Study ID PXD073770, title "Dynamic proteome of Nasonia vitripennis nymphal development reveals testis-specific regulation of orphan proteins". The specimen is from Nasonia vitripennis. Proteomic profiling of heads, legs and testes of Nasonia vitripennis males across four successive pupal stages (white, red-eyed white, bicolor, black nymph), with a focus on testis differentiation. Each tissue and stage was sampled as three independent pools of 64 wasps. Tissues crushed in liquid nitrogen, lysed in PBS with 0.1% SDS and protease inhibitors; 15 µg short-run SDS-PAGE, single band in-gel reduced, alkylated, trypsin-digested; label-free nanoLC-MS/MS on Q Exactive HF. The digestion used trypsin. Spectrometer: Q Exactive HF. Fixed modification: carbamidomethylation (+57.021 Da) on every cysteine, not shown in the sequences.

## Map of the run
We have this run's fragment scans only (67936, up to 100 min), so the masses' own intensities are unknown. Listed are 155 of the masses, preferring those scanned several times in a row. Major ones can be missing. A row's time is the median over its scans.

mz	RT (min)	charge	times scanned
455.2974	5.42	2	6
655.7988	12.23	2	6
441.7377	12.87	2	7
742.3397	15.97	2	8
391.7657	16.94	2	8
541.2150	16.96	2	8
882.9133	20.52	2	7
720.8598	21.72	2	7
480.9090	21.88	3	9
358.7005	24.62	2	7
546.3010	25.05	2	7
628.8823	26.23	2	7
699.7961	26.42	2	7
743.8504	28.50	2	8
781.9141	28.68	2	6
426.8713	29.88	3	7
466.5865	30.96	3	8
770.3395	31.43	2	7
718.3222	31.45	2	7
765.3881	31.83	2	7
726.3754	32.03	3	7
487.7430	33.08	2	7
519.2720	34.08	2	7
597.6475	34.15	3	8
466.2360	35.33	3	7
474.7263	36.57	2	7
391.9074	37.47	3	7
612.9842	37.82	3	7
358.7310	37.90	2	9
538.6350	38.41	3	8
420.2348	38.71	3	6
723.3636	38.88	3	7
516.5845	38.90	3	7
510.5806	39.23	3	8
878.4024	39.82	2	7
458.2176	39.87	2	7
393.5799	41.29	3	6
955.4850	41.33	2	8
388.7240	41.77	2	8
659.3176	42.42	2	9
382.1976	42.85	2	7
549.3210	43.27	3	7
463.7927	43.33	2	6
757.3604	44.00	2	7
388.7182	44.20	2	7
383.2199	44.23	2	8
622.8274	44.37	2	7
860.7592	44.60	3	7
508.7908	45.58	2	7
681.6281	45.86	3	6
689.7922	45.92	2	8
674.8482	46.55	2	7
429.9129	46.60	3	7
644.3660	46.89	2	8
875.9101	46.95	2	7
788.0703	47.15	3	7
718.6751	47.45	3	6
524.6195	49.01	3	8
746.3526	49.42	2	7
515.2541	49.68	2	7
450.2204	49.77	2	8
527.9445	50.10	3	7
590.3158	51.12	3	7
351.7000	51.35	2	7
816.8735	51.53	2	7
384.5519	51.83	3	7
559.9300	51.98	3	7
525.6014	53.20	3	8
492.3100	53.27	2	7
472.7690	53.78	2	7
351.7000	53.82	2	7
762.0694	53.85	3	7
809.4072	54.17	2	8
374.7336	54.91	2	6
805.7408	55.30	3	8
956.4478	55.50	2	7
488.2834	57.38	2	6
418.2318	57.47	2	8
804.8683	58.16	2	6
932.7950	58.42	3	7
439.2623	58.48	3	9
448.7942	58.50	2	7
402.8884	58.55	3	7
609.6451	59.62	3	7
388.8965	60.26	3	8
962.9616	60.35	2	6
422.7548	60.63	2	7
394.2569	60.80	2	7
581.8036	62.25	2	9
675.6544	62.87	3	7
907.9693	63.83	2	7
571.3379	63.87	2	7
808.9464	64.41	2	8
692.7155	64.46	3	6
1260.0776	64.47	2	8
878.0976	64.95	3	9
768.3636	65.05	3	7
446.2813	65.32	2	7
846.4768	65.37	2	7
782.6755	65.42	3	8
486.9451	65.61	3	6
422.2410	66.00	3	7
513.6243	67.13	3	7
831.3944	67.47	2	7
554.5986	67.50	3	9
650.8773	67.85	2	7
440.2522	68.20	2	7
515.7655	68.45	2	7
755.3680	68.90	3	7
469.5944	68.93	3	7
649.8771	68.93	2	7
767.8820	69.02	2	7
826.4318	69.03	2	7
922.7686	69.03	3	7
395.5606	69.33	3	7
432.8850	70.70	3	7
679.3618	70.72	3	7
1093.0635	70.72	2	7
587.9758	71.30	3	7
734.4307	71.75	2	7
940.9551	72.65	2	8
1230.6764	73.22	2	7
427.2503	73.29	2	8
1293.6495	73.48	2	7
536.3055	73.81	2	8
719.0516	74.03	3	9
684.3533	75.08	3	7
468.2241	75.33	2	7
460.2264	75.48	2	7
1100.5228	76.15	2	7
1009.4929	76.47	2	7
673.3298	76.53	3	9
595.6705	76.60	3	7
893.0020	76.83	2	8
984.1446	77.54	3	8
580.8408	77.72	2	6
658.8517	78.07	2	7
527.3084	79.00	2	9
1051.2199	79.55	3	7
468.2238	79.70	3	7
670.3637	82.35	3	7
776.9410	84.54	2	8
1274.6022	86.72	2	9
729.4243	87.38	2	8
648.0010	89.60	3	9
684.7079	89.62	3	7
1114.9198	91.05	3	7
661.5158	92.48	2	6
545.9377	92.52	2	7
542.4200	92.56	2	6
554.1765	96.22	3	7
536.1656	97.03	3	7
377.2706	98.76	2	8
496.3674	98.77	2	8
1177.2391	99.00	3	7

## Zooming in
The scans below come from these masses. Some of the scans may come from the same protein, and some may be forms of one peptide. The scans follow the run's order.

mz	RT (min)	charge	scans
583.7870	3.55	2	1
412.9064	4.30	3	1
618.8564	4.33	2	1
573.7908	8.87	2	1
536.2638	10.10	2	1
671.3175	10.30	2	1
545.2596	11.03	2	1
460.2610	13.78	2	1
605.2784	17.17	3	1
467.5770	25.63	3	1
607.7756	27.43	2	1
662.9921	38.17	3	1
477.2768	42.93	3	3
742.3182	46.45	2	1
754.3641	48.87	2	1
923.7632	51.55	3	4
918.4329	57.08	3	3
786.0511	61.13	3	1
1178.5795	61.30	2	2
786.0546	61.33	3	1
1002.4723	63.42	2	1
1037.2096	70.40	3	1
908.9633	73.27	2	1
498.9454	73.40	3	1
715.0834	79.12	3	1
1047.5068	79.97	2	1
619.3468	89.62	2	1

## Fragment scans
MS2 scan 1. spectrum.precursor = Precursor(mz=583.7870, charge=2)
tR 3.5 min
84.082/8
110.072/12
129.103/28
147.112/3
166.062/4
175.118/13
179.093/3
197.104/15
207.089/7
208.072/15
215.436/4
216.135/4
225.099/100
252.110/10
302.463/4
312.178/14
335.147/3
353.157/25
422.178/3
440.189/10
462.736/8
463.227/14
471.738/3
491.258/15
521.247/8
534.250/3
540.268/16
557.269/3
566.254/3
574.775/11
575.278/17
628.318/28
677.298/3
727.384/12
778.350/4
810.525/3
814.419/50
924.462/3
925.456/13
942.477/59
Assigned peaks:
175.12: y1 +R
491.26: y4 +STQ
628.32: y5 +H
727.38: y6 +V
814.42: y7 +S
942.48: y8 +Q
471.74: y8++
540.27: y9++ +H
225.10: b2 +SH
353.16: b3 +Q
440.19: b4 +S
924.46: y8-H2O
925.46: y8-NH3
462.74: y8-H2O++
463.23: y8-NH3++
207.09: b2-H2O
335.15: b3-H2O
422.18: b4-H2O
521.25: b5-H2O
197.10: a2
575.28: precursor-NH3++
110.07: imm H
Assignment: SHQSVHSTQR
Probability correct: 99%
From: Uncharacterized protein (A0A7M7GEH8)

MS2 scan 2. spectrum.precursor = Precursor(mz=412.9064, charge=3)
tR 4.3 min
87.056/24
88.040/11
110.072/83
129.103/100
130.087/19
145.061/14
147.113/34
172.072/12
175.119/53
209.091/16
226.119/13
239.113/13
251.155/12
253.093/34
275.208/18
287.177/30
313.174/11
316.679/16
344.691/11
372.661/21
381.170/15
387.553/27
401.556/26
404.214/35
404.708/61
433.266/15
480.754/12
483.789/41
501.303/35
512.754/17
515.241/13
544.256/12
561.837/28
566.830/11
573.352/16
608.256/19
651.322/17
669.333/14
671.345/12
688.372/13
Assigned peaks:
147.11: y1 +K
275.21: y2 +K
501.30: y4 +PE
251.16: y4++
433.27: y7++ +HVK
483.79: y8++ +T
561.84: y10++ +GV
172.07: b2 +NG
129.10: y1-H2O
130.09: y1-NH3
87.06: a1
110.07: imm H
Assignment: NGVTHVKPEKK
Probability correct: 99%
From: Ferric-chelate reductase 1 homolog (A0A7M7H6F7)

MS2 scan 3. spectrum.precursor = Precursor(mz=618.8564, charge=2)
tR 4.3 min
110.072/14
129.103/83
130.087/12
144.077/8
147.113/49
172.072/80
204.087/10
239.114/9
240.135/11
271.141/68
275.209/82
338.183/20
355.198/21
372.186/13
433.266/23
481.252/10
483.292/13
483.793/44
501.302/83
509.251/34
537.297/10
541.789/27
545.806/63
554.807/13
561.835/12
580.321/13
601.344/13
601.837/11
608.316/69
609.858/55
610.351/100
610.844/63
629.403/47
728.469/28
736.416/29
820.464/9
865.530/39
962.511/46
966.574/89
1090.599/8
Same neutral mass as scan 2, in a different charge state and at about the same time. Shared peaks include that scan's b2, y1, y2, y4, y7++, y8++ and y10++.
Assigned peaks:
147.11: y1 +K
275.21: y2 +K
501.30: y4 +PE
629.40: y5 +K
728.47: y6 +V
865.53: y7 +H
433.27: y7++
966.57: y8 +T
483.79: y8++
561.84: y10++ +GV
172.07: b2 +NG
271.14: b3 +V
372.19: b4 +T
509.25: b5 +H
608.32: b6 +V
736.42: b7 +K
962.51: b9 +PE
1090.60: b10 +K
545.81: b10++
129.10: y1-H2O
130.09: y1-NH3
483.29: y4-H2O
537.30: b10-NH3++
144.08: a2
481.25: a5
580.32: a6
609.86: precursor-H2O++
610.35: precursor-NH3++
239.11: int TH
338.18: int VTH
355.20: int KPE
110.07: imm H
Assignment: NGVTHVKPEKK
Probability correct: 99%
From: Ferric-chelate reductase 1 homolog (A0A7M7H6F7)

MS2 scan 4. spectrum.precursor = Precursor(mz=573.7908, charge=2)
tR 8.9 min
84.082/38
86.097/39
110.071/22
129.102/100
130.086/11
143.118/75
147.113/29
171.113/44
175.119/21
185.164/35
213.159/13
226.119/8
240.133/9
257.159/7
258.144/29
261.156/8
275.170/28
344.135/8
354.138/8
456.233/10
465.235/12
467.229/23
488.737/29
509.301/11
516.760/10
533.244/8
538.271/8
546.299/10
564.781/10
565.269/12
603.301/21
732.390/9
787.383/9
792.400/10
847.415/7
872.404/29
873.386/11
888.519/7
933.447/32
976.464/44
Assigned peaks:
147.11: y1 +K
275.17: y2 +Q
546.30: y4 +RD
976.46: y8
488.74: y8++
538.27: y9++ +V
171.11: b2 +AV
258.14: b3 +S
872.40: b8
129.10: y1-H2O
130.09: y1-NH3
257.16: y2-H2O
240.13: b3-H2O
143.12: a2
564.78: precursor-H2O++
84.08: imm K-NH3
Assignment: AVSEVDRDQK
Probability correct: 99%
From: Oligopeptide transporter 1 (A0A7M7G4B4)

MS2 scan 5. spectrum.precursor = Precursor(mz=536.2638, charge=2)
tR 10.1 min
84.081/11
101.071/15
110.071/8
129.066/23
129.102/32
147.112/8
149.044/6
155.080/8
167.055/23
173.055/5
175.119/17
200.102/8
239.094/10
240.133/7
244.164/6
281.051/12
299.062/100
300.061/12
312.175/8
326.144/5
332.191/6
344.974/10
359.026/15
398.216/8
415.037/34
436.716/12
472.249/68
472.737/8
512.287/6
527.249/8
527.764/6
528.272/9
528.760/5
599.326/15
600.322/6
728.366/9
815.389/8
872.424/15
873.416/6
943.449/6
Assigned peaks:
175.12: y1 +R
312.18: y2 +H
512.29: y4 +SL
599.33: y5 +S
728.37: y6 +E
815.39: y7 +S
872.42: y8 +G
436.72: y8++
943.45: y9 +A
129.07: b2 +GA
200.10: b3 +A
326.14: b5-H2O
101.07: a2
527.25: precursor-H2O++
110.07: imm H
Assignment: GAAGSESSLHR
Probability correct: 99%
From: PID domain-containing protein (100114451, A0A7M7IW03)

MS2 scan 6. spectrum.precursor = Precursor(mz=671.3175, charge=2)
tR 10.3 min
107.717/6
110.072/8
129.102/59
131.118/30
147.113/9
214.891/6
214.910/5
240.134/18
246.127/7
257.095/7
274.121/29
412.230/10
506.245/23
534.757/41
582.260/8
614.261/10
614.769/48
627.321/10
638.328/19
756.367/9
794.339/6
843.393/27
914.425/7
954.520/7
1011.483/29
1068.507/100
Assigned peaks:
147.11: y1 +K
412.23: y3 +HQ
627.32: y5 +SQ
756.37: y6 +E
843.39: y7 +S
914.43: y8 +A
1011.48: y9 +P
506.25: y9++
1068.51: y10 +G
534.76: y10++
614.77: y11++ +C
274.12: b2 +IC
129.10: y1-H2O
246.13: a2
110.07: imm H
Assignment: ICGPASESQHQK
Probability correct: 99%
From: CUB domain-containing protein (A0A7M7IQ38)

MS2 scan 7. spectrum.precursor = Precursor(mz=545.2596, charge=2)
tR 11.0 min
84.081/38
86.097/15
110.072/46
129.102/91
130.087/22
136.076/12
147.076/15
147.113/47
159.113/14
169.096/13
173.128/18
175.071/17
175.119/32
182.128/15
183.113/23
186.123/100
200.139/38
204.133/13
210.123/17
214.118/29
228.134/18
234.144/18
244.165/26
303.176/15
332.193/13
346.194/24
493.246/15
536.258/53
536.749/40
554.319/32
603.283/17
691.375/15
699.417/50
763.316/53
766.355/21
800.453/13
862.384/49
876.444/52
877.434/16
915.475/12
Assigned peaks:
175.12: y1 +R
303.18: y2 +Q
603.28: y5 +NGE
763.32: y6 +C
862.38: y7 +V
228.13: b2 +QV
210.12: b2-H2O
200.14: a2
536.26: precursor-H2O++
536.75: precursor-NH3++
Assignment: QVVCNGEQR
Probability correct: 99%
From: Ubiquitin thioesterase OTU (100122756, A0A7M7TES3)

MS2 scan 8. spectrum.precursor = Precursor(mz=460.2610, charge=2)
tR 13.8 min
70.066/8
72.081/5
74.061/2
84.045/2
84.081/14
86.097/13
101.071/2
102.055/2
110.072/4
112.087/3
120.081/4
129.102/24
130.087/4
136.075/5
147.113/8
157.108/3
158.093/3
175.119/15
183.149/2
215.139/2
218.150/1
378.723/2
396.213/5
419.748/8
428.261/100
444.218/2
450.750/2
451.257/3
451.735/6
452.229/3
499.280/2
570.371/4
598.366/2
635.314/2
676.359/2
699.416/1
Assigned peaks:
175.12: y1 +R
396.21: y6++
598.37: b5
157.11: y1-H2O
158.09: y1-NH3
570.37: a5
428.26: precursor-CH4SO++
451.26: precursor-H2O++
84.05: imm E-H2O
84.08: imm K-NH3
86.10: imm L/I
102.06: imm E
112.09: imm R-NH3
Assignment: KELARM(ox)R
Probability correct: 65%
Could also be: RLAASVM(ox)R (10%)
From: Uncharacterized protein (100679555, A0A7M7HD52), if the peptide is right

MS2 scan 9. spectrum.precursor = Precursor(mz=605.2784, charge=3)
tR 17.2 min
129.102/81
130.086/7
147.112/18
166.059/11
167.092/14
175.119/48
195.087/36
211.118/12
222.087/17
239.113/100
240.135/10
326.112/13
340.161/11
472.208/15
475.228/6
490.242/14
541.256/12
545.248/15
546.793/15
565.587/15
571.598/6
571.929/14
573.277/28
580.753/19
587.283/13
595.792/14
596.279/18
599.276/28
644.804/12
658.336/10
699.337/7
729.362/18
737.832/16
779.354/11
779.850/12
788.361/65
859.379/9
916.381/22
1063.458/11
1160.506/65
Assigned peaks:
175.12: y1 +R
472.21: y3 +CH
699.34: y5 +NI
916.38: y7 +GC
1063.46: y8 +F
1160.51: y9 +P
580.75: y9++
644.80: y10++ +K
737.83: y12++ +GE
788.36: y13++ +T
571.60: y14+++ +H
239.11: b2 +TH
340.16: b3 +T
779.35: y13-H2O++
779.85: y13-NH3++
211.12: a2
599.28: precursor-H2O+++
Assignment: THTGEKPFGCNICHR
Probability correct: 99%
From: Uncharacterized protein (A0A7M7GEH8)

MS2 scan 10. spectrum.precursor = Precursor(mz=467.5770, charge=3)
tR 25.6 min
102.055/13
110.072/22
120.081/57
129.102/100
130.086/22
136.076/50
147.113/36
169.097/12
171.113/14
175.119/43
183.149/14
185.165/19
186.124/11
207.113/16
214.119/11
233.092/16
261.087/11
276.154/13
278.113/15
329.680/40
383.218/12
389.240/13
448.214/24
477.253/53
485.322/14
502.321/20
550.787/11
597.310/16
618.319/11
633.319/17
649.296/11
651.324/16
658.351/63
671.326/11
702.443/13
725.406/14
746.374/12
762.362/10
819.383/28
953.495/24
Assigned peaks:
175.12: y1 +R
383.22: y3 +HA
597.31: y5 +DV
725.41: y6 +K
953.50: y8 +PM
477.25: y8++
550.79: y9++ +F
651.32: y11++ +NS
214.12: b2 +VN
186.12: a2
110.07: imm H
120.08: imm F
Assignment: VNSFPMKDVHAR
Probability correct: 99%
From: Ferric-chelate reductase 1 homolog (A0A7M7H6F7)
Apparently also in the isolation window: RKVTPNSIIIEK, charge 3, m/z 466.62; its peaks: y1 147.11, y2 276.15, y3 389.24, b4 485.32, y4 502.32, y6 702.44

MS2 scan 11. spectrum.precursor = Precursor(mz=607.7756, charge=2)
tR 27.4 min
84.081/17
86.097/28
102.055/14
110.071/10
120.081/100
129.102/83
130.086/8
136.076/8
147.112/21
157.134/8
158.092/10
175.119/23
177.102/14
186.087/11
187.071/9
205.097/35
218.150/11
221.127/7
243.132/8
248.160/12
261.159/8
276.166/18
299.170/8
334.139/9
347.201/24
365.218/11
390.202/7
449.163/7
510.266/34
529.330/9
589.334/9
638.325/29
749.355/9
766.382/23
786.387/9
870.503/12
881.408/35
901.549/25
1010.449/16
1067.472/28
Assigned peaks:
175.12: y1 +R
276.17: y2 +T
347.20: y3 +A
510.27: y4 +Y
638.33: y5 +Q
766.38: y6 +Q
881.41: y7 +D
1010.45: y8 +E
1067.47: y9 +G
205.10: b2 +FG
334.14: b3 +E
449.16: b4 +D
158.09: y1-NH3
749.36: y6-NH3
177.10: a2
187.07: int GE
102.06: imm E
120.08: imm F
136.08: imm Y
Assignment: FGEDQQYATR
Probability correct: 99%
From: Ubiquitin thioesterase OTU (100122756, A0A7M7TES3)

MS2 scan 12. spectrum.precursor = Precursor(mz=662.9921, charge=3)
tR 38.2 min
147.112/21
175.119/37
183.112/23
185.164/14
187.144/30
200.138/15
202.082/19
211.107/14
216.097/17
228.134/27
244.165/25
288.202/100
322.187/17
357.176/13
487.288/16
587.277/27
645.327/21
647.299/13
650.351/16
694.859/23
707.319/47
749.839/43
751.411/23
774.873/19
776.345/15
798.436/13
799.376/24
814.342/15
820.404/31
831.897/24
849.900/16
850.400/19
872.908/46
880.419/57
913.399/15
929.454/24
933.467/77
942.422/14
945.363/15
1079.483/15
Assigned peaks:
147.11: y1 +K
244.17: y2 +P
942.42: y7
1079.48: y8 +H
774.87: y12++
831.90: y13++ +N
880.42: y14++ +P
228.13: b2 +LN
211.11: b2-NH3
200.14: a2
357.18: int DIQ
Assignment: LNPNDIQLHHCQLCPK
Probability correct: 99%
From: Uncharacterized protein (A0A7M7GEH8)

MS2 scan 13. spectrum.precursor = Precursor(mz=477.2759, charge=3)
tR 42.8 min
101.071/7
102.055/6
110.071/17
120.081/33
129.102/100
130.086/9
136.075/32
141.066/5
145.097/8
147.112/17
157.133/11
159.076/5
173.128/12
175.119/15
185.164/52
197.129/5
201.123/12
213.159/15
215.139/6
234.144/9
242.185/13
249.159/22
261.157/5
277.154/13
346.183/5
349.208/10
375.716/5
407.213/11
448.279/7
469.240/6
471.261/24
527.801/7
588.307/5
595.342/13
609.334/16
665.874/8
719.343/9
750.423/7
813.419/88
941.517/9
Assigned peaks:
175.12: y1 +R
346.18: y3 +GN
588.31: y5 +LE
813.42: y7 +PQ
407.21: y7++
941.52: y8 +K
471.26: y8++
527.80: y9++ +L
609.33: y10++ +Y
665.87: y11++ +L
213.16: b2 +VL
185.16: a2
242.19: int LK
249.16: int LY-CO
277.15: int LY
101.07: imm Q
102.06: imm E
136.08: imm Y
Assignment: VLYLKPQLEGNR
Probability correct: 99%
From: Arrestin C-terminal-like domain-containing protein (A0A7M7QWR0)

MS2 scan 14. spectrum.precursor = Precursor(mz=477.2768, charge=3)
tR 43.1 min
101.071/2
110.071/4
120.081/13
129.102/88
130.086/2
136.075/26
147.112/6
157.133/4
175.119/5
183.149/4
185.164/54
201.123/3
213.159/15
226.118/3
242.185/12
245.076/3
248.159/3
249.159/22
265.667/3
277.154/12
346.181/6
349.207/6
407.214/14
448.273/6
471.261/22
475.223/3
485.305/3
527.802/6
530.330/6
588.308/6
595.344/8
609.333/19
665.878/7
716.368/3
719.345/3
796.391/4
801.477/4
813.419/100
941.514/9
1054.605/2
The same precursor as scan 13 and at about the same time. The peaks in common include that scan's y5, y7, y7++, y8, y8++, y9++, y10++ and y11++.
Assigned peaks:
175.12: y1 +R
346.18: y3 +GN
475.22: y4 +E
588.31: y5 +L
716.37: y6 +Q
813.42: y7 +P
407.21: y7++
941.51: y8 +K
471.26: y8++
1054.61: y9 +L
527.80: y9++
609.33: y10++ +Y
665.88: y11++ +L
213.16: b2 +VL
796.39: y7-NH3
185.16: a2
226.12: int PQ
242.19: int LK
249.16: int LY-CO
277.15: int LY
101.07: imm Q
136.08: imm Y
Assignment: VLYLKPQLEGNR
Probability correct: 99%
From: Arrestin C-terminal-like domain-containing protein (A0A7M7QWR0)

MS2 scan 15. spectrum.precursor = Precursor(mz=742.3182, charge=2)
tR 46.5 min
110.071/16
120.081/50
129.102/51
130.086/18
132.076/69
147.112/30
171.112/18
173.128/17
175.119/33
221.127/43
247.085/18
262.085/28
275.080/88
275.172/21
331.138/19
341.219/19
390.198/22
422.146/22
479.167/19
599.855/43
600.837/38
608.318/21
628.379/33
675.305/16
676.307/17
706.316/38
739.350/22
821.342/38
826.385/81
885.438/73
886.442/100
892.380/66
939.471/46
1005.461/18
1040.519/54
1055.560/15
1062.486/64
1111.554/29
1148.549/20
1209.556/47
Assigned peaks:
147.11: y1 +K
275.17: y2 +Q
390.20: y3 +D
706.32: y6 +GCV
821.34: y7 +D
892.38: y8 +A
1005.46: y9 +L
1062.49: y10 +G
1209.56: y11 +F
275.08: b2 +NC
422.15: b3 +F
479.17: b4 +G
129.10: y1-H2O
130.09: y1-NH3
247.09: a2
120.08: imm F
Assignment: NCFGLADGCVDQK
Probability correct: 99%
From: Ferric-chelate reductase 1 homolog (A0A7M7H6F7)
Apparently also in the isolation window: AGTGSATLSMAYAGAR, charge 2, m/z 742.86; its peaks: y1 175.12, y7 739.35, y8 826.39, y9 939.47, y10 1040.52, y11 1111.55

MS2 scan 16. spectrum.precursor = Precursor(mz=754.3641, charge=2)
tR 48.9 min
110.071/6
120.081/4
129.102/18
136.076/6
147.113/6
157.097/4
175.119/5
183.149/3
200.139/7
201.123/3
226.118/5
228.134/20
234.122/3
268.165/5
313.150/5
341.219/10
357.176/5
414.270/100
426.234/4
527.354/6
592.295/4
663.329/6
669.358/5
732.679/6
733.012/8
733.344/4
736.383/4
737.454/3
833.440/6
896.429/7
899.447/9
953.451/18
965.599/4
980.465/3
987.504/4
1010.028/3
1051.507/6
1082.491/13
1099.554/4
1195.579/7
Assigned peaks:
175.12: y1 +R
896.43: y7
953.45: y8 +G
1082.49: y9 +E
1195.58: y10 +L
313.15: b3 +SPQ
426.23: b4 +L
157.10: a2
136.08: imm Y
Assignment: SPQLEGPSICTYR
Probability correct: 90%
From: CUB domain-containing protein (A0A7M7IQ38)

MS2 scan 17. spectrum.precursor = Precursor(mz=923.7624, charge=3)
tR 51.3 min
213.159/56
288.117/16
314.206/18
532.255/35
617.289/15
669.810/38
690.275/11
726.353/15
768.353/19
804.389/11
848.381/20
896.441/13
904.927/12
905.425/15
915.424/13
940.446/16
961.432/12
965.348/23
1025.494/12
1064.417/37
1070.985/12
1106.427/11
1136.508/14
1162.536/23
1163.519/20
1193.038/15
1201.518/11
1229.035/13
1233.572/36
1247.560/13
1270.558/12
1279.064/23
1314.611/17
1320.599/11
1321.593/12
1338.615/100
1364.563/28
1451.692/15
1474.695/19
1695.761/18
Assigned peaks:
768.35: y7
896.44: y8 +K
1025.49: y9 +E
1338.62: y12 +PSE
669.81: y12++
1451.69: y13 +I
726.35: y13++
1695.76: y15 +ED
848.38: y15++
904.93: y16++ +I
940.45: y17++ +A
1070.99: y19++ +NM(ox)
1193.04: y21++ +DE
1279.06: y23++ +TA
213.16: b2 +LV
314.21: b3 +T
961.43: b9
1136.51: y10-H2O
1320.60: y12-H2O
1321.59: y12-NH3
1270.56: y23-NH3++
288.12: int TAD
905.43: y16++ iso1
Assignment: LVTADENM(ox)AIEDIPSEEKGKENYAS
Probability correct: 99%
From: Arrestin C-terminal-like domain-containing protein (A0A7M7QWR0)

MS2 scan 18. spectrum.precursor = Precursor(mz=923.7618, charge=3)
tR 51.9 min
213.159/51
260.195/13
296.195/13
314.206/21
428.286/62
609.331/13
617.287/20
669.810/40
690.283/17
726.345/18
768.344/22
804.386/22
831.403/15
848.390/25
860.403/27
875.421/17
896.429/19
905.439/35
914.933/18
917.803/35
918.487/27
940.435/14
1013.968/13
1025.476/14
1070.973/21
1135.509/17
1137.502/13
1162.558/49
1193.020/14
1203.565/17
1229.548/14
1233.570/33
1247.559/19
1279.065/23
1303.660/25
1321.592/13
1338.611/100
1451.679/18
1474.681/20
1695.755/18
Same precursor as scan 17. Recurring here: scan 17's y13, y13++, y15, y15++, y17++, y19++, y21++ and y23++.
Assigned peaks:
768.34: y7
1025.48: y9 +EK
1338.61: y12 +PSE
669.81: y12++
1451.68: y13 +I
726.35: y13++
1695.76: y15 +ED
848.39: y15++
940.44: y17++ +AI
1013.97: y18++ +M(ox)
1070.97: y19++ +N
1135.51: y20++ +E
1193.02: y21++ +D
1279.07: y23++ +TA
213.16: b2 +LV
314.21: b3 +T
1203.57: b11
1137.50: y10-NH3
1321.59: y12-NH3
896.43: y16-NH3++
296.20: b3-H2O
Assignment: LVTADENM(ox)AIEDIPSEEKGKENYAS
Probability correct: 99%
From: Arrestin C-terminal-like domain-containing protein (A0A7M7QWR0)

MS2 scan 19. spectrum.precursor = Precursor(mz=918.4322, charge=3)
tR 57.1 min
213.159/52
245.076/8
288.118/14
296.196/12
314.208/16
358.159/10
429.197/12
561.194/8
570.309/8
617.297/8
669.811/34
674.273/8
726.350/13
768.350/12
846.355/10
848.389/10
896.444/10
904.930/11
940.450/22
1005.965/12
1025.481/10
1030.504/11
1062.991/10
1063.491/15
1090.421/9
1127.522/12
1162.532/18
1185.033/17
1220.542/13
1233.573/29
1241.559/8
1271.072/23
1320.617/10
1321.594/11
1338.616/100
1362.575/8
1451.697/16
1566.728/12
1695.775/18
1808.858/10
Compared with scan 18, this peptide measures about 15.99 Da lighter. The peaks in common include scan 18's y9, y12, y12++, y13, y13++, y15, y15++ and y17++. Shifted by that mass, divided by the ion's charge: scan 18's y18++ to 1005.97, y19++ to 1062.99, y20++ to 1127.52, y21++ to 1185.03, y23++ to 1271.07.
Assigned peaks:
768.35: y7
896.44: y8 +K
1025.48: y9 +E
1241.56: y11 +SE
1338.62: y12 +P
669.81: y12++
1451.70: y13 +I
726.35: y13++
1566.73: y14 +D
1695.78: y15 +E
848.39: y15++
1808.86: y16 +I
904.93: y16++
940.45: y17++ +A
1005.97: y18++ +M
1062.99: y19++ +N
1127.52: y20++ +E
1185.03: y21++ +D
1220.54: y22++ +A
1271.07: y23++ +T
1320.62: y24++ +V
213.16: b2 +LV
314.21: b3 +T
1321.59: y12-NH3
296.20: b3-H2O
245.08: int DE
288.12: int TAD
358.16: int IED
429.20: int AIED
1063.49: y19++ iso1
Assignment: LVTADENMAIEDIPSEEKGKENYAS
Probability correct: 99%
From: Arrestin C-terminal-like domain-containing protein (A0A7M7QWR0)

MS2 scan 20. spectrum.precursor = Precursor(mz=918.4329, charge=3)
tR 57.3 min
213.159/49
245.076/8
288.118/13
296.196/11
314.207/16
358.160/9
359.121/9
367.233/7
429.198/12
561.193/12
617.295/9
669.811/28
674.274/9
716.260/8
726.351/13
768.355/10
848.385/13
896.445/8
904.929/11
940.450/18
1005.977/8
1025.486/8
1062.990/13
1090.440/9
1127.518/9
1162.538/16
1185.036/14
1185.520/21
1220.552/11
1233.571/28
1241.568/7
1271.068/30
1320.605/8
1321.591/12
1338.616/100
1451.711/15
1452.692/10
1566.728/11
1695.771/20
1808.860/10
The same precursor as scan 19 and at about the same time. The peaks in common include scan 19's y17++, y18++, y19++, y20++, y21++, y22++, y23++ and y24++.
Assigned peaks:
768.36: y7
896.45: y8 +K
1025.49: y9 +E
1241.57: y11 +SE
1338.62: y12 +P
669.81: y12++
1451.71: y13 +I
726.35: y13++
1566.73: y14 +D
1695.77: y15 +E
848.39: y15++
1808.86: y16 +I
904.93: y16++
940.45: y17++ +A
1005.98: y18++ +M
1062.99: y19++ +N
1127.52: y20++ +E
1185.04: y21++ +D
1220.55: y22++ +A
1271.07: y23++ +T
1320.61: y24++ +V
213.16: b2 +LV
314.21: b3 +T
1321.59: y12-NH3
296.20: b3-H2O
367.23: b4-H2O
245.08: int DE
288.12: int TAD
358.16: int IED
359.12: int DEN
429.20: int AIED
Assignment: LVTADENMAIEDIPSEEKGKENYAS
Probability correct: 99%
From: Arrestin C-terminal-like domain-containing protein (A0A7M7QWR0)

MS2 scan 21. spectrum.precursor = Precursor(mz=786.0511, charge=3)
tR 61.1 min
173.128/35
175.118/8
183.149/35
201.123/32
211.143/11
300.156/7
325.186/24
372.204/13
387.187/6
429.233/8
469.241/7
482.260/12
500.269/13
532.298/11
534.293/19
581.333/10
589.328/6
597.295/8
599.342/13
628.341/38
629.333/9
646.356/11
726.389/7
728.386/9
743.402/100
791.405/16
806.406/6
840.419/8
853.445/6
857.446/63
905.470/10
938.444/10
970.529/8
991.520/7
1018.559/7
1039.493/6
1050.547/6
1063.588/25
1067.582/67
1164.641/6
Assigned peaks:
589.33: y5
646.36: y6 +G
743.40: y7 +P
372.20: y7++
857.45: y8 +N
970.53: y9 +I
1067.58: y10 +P
534.29: y10++
201.12: b2 +TV
429.23: b4 +ID
500.27: b5 +A
599.34: b6 +V
728.39: b7 +E
628.34: y6-H2O
840.42: y8-NH3
1050.55: y10-NH3
482.26: b5-H2O
581.33: b6-H2O
173.13: a2
183.15: int PI-CO
211.14: int PI
300.16: int IDA
325.19: int PIN
469.24: int PGSNL
597.30: int PGSNLQ
Assignment: TVIDAVETQDGCPINPGSNLQK
Probability correct: 99%
From: Arrestin C-terminal-like domain-containing protein (A0A7M7QWR0)

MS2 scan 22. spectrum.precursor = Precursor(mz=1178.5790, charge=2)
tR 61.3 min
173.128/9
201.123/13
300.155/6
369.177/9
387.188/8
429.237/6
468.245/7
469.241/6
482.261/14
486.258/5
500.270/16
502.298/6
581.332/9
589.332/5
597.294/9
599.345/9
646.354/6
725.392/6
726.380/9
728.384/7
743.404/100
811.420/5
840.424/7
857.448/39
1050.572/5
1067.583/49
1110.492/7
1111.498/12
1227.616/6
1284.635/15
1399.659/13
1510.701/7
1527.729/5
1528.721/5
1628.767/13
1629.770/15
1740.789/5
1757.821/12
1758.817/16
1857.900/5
Same neutral mass as scan 21, in a different charge state and at about the same time. Shared peaks include that scan's b5, b6, b7, y5, y6, y7, y8 and y10.
Assigned peaks:
502.30: y4
589.33: y5 +S
646.35: y6 +G
743.40: y7 +P
857.45: y8 +N
1067.58: y10 +PI
1227.62: y11 +C
1284.64: y12 +G
1399.66: y13 +D
1527.73: y14 +Q
1628.77: y15 +T
1757.82: y16 +E
201.12: b2 +TV
429.24: b4 +ID
500.27: b5 +A
599.35: b6 +V
728.38: b7 +E
725.39: y7-H2O
726.38: y7-NH3
840.42: y8-NH3
1050.57: y10-NH3
1510.70: y14-NH3
1740.79: y16-NH3
482.26: b5-H2O
581.33: b6-H2O
811.42: b8-H2O
173.13: a2
300.16: int IDA
469.24: int PGSNL
1528.72: y14 iso1
1629.77: y15 iso1
1758.82: y16 iso1
Assignment: TVIDAVETQDGCPINPGSNLQK
Probability correct: 99%
From: Arrestin C-terminal-like domain-containing protein (A0A7M7QWR0)

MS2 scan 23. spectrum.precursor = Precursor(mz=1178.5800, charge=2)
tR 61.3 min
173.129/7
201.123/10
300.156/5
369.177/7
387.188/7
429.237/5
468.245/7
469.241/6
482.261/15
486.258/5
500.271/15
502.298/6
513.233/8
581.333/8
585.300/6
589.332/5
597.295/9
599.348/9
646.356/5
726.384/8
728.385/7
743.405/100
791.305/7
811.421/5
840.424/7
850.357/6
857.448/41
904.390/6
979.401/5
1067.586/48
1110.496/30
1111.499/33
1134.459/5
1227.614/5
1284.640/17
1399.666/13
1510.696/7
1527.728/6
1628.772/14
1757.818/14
The same precursor as scan 22 and at about the same time. Shared peaks include scan 22's y8, y10, y11, y12, y13, y14, y15 and y16.
Assigned peaks:
502.30: y4
589.33: y5 +S
646.36: y6 +G
743.41: y7 +P
857.45: y8 +N
1067.59: y10 +PI
1227.61: y11 +C
1284.64: y12 +G
1399.67: y13 +D
1527.73: y14 +Q
1628.77: y15 +T
1757.82: y16 +E
201.12: b2 +TV
429.24: b4 +ID
500.27: b5 +A
599.35: b6 +V
728.39: b7 +E
726.38: y7-NH3
840.42: y8-NH3
1510.70: y14-NH3
482.26: b5-H2O
581.33: b6-H2O
811.42: b8-H2O
173.13: a2
300.16: int IDA
469.24: int PGSNL
Assignment: TVIDAVETQDGCPINPGSNLQK
Probability correct: 99%
From: Arrestin C-terminal-like domain-containing protein (A0A7M7QWR0)
Apparently also in the isolation window: DSSEDKEIDDEEDDDVKDNNIPEIEEHDEL, charge 3, m/z 1177.49; its peaks: y4 513.23, b7 791.31, b8 904.39, y9 1110.50

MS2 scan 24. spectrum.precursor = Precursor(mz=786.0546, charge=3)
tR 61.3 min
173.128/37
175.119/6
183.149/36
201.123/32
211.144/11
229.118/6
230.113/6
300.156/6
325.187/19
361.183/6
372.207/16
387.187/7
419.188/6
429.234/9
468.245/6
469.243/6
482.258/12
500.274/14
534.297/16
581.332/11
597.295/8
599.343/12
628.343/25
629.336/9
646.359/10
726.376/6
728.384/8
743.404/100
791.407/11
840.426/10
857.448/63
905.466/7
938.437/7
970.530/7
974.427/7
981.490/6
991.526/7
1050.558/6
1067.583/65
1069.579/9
The same neutral mass as scan 22, at another charge and at about the same time. The peaks in common include scan 22's b4, b5, b6, b7, y6, y7, y8 and y10.
Assigned peaks:
646.36: y6
743.40: y7 +P
372.21: y7++
857.45: y8 +N
970.53: y9 +I
1067.58: y10 +P
534.30: y10++
201.12: b2 +TV
429.23: b4 +ID
500.27: b5 +A
599.34: b6 +V
728.38: b7 +E
628.34: y6-H2O
726.38: y7-NH3
840.43: y8-NH3
1050.56: y10-NH3
482.26: b5-H2O
581.33: b6-H2O
173.13: a2
183.15: int PI-CO
211.14: int PI
229.12: int ID
230.11: int TQ
300.16: int IDA
325.19: int PIN
469.24: int PGSNL
Assignment: TVIDAVETQDGCPINPGSNLQK
Probability correct: 90%
From: Arrestin C-terminal-like domain-containing protein (A0A7M7QWR0)

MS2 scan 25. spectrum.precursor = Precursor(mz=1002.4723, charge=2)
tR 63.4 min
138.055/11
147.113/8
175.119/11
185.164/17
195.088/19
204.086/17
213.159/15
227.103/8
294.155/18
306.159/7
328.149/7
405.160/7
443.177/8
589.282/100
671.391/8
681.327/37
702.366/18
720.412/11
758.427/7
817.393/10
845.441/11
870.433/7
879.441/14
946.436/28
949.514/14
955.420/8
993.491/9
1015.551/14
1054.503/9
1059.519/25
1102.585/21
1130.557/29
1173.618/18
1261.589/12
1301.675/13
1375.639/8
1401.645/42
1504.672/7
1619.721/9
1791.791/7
Against scan 19, this peptide measures about 749.34 Da lighter. The peaks in common include that scan's b2. Shifted by that mass: scan 19's y12 to 589.28 (y5 here), y13 to 702.37 (y6 here), y14 to 817.39 (y7 here), y15 to 946.44 (y8 here), y16 to 1059.52 (y9 here).
Assigned peaks:
147.11: y1 +K
589.28: y5
702.37: y6 +I
817.39: y7 +D
946.44: y8 +E
1059.52: y9 +I
1130.56: y10 +A
1261.59: y11 +M
1375.64: y12 +N
1504.67: y13 +E
1619.72: y14 +D
1791.79: y16 +TA
213.16: b2 +LV
185.16: a2
443.18: int PSEE
Assignment: LVTADENMAIEDIPSEEK
Probability correct: 90%
From: Arrestin C-terminal-like domain-containing protein (A0A7M7QWR0)
Apparently also in the isolation window: MLPETEGAASGLSSPASALGR, charge 2, m/z 1001.50; its peaks: y1 175.12, y9 845.44, y11 1015.55, y12 1102.59, y13 1173.62, y15 1301.68

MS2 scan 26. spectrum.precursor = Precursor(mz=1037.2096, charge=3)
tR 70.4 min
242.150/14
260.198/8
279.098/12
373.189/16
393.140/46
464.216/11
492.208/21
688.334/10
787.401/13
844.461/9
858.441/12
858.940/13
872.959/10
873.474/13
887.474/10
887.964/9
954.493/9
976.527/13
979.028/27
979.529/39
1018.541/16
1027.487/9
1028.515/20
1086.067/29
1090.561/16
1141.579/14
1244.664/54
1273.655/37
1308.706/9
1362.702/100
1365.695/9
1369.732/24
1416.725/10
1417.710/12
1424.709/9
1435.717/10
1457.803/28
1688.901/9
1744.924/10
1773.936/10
Assigned peaks: no assignments
Assignment: no peptide assigned

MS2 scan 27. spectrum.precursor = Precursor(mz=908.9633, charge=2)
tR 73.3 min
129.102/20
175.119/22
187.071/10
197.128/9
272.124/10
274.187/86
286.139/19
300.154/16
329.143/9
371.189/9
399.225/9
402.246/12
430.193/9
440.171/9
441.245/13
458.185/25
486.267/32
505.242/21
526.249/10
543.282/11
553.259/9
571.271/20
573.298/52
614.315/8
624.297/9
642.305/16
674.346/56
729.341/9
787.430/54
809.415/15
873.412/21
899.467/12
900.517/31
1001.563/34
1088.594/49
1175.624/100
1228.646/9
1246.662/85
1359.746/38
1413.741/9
Assigned peaks:
175.12: y1 +R
274.19: y2 +V
486.27: y4 +PD
573.30: y5 +S
674.35: y6 +T
787.43: y7 +L
900.52: y8 +L
1001.56: y9 +T
1088.59: y10 +S
1175.62: y11 +S
1246.66: y12 +A
1359.75: y13 +L
272.12: b3 +GDV
329.14: b4 +G
458.19: b5 +E
571.27: b6 +L
642.31: b7 +A
729.34: b8 +S
1228.65: y12-H2O
553.26: b6-H2O
624.30: b7-H2O
430.19: a5
614.32: a7
187.07: int GE
286.14: int VGE
300.15: int GEL
399.23: int VGEL
Assignment: GDVGELASSTLLTSPDVR
Probability correct: 90%
From: Arrestin C-terminal-like domain-containing protein (A0A7M7QWR0)

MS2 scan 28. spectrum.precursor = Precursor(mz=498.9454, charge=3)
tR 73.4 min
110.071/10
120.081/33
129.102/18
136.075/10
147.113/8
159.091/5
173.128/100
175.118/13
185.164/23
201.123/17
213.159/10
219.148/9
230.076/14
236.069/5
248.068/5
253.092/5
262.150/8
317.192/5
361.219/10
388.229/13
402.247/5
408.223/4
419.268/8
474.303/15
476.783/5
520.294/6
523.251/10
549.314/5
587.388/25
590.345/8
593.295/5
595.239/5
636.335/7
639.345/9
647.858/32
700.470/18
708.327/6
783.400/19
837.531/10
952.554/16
Assigned peaks:
175.12: y1 +R
262.15: y2 +S
361.22: y3 +V
474.30: y4 +L
587.39: y5 +L
700.47: y6 +L
837.53: y7 +H
419.27: y7++
952.55: y8 +D
476.78: y8++
590.35: y10++ +NI
647.86: y11++ +D
201.12: b2 +SL
639.35: y11-NH3++
173.13: a2
185.16: int LV-CO
213.16: int LV
230.08: int DN
253.09: int DH
110.07: imm H
Assignment: SLDNIDHLLLVSR
Probability correct: 99%
From: CUB domain-containing protein (A0A7M7IQ38)

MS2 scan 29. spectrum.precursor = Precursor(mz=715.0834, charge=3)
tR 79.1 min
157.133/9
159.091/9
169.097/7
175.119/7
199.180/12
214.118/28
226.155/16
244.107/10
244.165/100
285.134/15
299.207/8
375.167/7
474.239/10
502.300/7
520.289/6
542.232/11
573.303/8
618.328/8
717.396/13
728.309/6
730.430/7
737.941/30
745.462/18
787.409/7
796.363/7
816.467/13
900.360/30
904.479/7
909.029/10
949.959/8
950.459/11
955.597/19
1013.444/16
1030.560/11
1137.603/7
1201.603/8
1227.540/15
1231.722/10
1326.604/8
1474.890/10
Assigned peaks:
244.17: y2 +PK
745.46: y7
955.60: y9 +PL
1474.89: y14
737.94: y14++
909.03: y17++ +GWV
214.12: b3 +AAA
226.16: y2-H2O
244.11: int GW
502.30: int PLPPP
520.29: int PIATH
159.09: imm W
Assignment: AAAIGWVPIATHPLPPPPIPK
Probability correct: 90%
From: BTB domain-containing protein (A0A7M7G7N0)
Apparently also in the isolation window: HFEQWGDIVDVVVMKDPK, charge 3, m/z 714.69; its peaks: b2 285.13, b4 542.23, y5 618.33, y6 717.40, y7 816.47, b7 900.36, b8 1013.44, y9 1030.56, b10 1227.54, b11 1326.60

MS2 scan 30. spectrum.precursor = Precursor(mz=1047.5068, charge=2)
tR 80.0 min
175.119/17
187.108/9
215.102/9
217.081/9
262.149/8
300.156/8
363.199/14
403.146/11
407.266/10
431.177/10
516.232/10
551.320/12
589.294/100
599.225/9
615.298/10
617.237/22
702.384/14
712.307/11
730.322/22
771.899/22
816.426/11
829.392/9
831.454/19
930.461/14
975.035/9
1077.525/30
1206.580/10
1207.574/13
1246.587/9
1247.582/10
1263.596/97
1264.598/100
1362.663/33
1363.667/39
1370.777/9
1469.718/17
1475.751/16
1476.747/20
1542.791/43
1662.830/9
Assigned peaks:
175.12: y1 +R
262.15: y2 +S
363.20: y3 +T
589.29: y5 +PE
702.38: y6 +L
816.43: y7 +N
930.46: y8 +N
1077.53: y9 +F
1206.58: y10 +E
1263.60: y11 +G
1362.66: y12 +V
1475.75: y13 +L
215.10: b2 +DV
431.18: b4 +DT
617.24: b6 +GE
730.32: b7 +L
829.39: b8 +V
1246.59: y11-NH3
599.23: b6-H2O
712.31: b7-H2O
187.11: a2
217.08: int DT
300.16: int GEL
403.15: int DTGE
1207.57: y10 iso1
1247.58: y11-NH3 iso1
1264.60: y11 iso1
1363.67: y12 iso1
1476.75: y13 iso1
Assignment: DVDTGELVGEFNNLPETSR as its M+2 isotope
Probability correct: 99%
From: Ferric-chelate reductase 1 homolog (A0A7M7H6F7)

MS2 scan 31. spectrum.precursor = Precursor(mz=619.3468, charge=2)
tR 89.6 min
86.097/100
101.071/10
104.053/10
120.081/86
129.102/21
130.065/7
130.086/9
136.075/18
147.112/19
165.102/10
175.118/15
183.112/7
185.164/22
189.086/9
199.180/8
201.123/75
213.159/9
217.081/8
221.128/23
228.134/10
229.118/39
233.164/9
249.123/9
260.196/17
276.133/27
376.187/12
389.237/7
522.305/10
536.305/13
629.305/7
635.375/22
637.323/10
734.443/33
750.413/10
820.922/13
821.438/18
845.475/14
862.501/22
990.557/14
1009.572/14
Assigned peaks:
147.11: y1 +K
260.20: y2 +L
389.24: y3 +E
536.31: y4 +F
635.38: y5 +V
734.44: y6 +V
862.50: y7 +Q
1009.57: y8 +F
229.12: b2 +DL
376.19: b3 +F
129.10: y1-H2O
130.09: y1-NH3
845.48: y7-NH3
201.12: a2
228.13: int QV
276.13: int FQ
86.10: imm L/I
101.07: imm Q
120.08: imm F
Assignment: DLFQVVFELK
Probability correct: 99%
From: PID domain-containing protein (100114451, A0A7M7IW03)

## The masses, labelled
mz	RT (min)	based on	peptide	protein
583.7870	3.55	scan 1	SHQSVHSTQR	Uncharacterized protein (A0A7M7GEH8)
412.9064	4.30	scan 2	NGVTHVKPEKK	Ferric-chelate reductase 1 homolog (A0A7M7H6F7)
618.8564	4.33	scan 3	NGVTHVKPEKK	Ferric-chelate reductase 1 homolog (A0A7M7H6F7)
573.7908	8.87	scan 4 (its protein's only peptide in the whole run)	AVSEVDRDQK	Oligopeptide transporter 1 (A0A7M7G4B4) (rests on one peptide)
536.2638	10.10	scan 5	GAAGSESSLHR	PID domain-containing protein (A0A7M7IW03)
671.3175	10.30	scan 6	ICGPASESQHQK	CUB domain-containing protein (A0A7M7IQ38)
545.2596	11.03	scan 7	QVVCNGEQR	Ubiquitin thioesterase OTU (A0A7M7TES3)
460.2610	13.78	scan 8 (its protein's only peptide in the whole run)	KELARM(ox)R (uncertain)	Uncharacterized protein (A0A7M7HD52), if the peptide is right (rests on one peptide)
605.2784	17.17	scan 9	THTGEKPFGCNICHR	Uncharacterized protein (A0A7M7GEH8)
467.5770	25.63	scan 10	VNSFPMKDVHAR	Ferric-chelate reductase 1 homolog (A0A7M7H6F7)
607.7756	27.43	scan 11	FGEDQQYATR	Ubiquitin thioesterase OTU (A0A7M7TES3)
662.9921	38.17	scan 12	LNPNDIQLHHCQLCPK	Uncharacterized protein (A0A7M7GEH8)
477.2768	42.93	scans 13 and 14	VLYLKPQLEGNR	Arrestin C-terminal-like domain-containing protein (A0A7M7QWR0)
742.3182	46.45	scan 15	NCFGLADGCVDQK	Ferric-chelate reductase 1 homolog (A0A7M7H6F7)
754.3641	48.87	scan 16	SPQLEGPSICTYR	CUB domain-containing protein (A0A7M7IQ38)
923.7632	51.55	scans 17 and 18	LVTADENM(ox)AIEDIPSEEKGKENYAS	Arrestin C-terminal-like domain-containing protein (A0A7M7QWR0)
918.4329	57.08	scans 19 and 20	LVTADENMAIEDIPSEEKGKENYAS	Arrestin C-terminal-like domain-containing protein (A0A7M7QWR0)
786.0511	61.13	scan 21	TVIDAVETQDGCPINPGSNLQK	Arrestin C-terminal-like domain-containing protein (A0A7M7QWR0)
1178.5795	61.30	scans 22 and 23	TVIDAVETQDGCPINPGSNLQK	Arrestin C-terminal-like domain-containing protein (A0A7M7QWR0)
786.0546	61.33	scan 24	TVIDAVETQDGCPINPGSNLQK	Arrestin C-terminal-like domain-containing protein (A0A7M7QWR0)
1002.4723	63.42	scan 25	LVTADENMAIEDIPSEEK	Arrestin C-terminal-like domain-containing protein (A0A7M7QWR0)
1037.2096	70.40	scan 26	unknown	-
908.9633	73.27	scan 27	GDVGELASSTLLTSPDVR	Arrestin C-terminal-like domain-containing protein (A0A7M7QWR0)
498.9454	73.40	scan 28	SLDNIDHLLLVSR	CUB domain-containing protein (A0A7M7IQ38)
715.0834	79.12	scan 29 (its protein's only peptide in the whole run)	AAAIGWVPIATHPLPPPPIPK	BTB domain-containing protein (A0A7M7G7N0) (rests on one peptide)
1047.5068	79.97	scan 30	DVDTGELVGEFNNLPETSR as its M+2 isotope	Ferric-chelate reductase 1 homolog (A0A7M7H6F7)
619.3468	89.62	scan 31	DLFQVVFELK	PID domain-containing protein (A0A7M7IW03)

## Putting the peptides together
- Scans 1, 9 and 12: 3 peptides of Uncharacterized protein (A0A7M7GEH8). These scans cover residues 290-299, 322-336 and 382-397 of its 449 residues.
- Scans 2, 3, 10, 15 and 30: 4 peptides of Ferric-chelate reductase 1 homolog (A0A7M7H6F7). These scans cover residues 89-107, 117-127, 217-229 and 559-570 of its 629 residues.
- Scans 5 and 31: 2 peptides of PID domain-containing protein (100114451, A0A7M7IW03). These scans cover residues 139-148 and 179-189 of its 1697 residues.
- Scans 6, 16 and 28: 3 peptides of CUB domain-containing protein (A0A7M7IQ38). These scans cover residues 125-137, 523-534 and 662-674 of its 895 residues.
- Scans 7 and 11: 2 peptides of Ubiquitin thioesterase OTU (100122756, A0A7M7TES3). These scans cover residues 81-89 and 210-219 of its 310 residues.
- Scans 13, 14, 17, 18, 19, 20, 21, 22, 23, 24, 25 and 27: 5 peptides of Arrestin C-terminal-like domain-containing protein (A0A7M7QWR0). These scans cover residues 251-284, 297-314 and 357-381 of its 381 residues.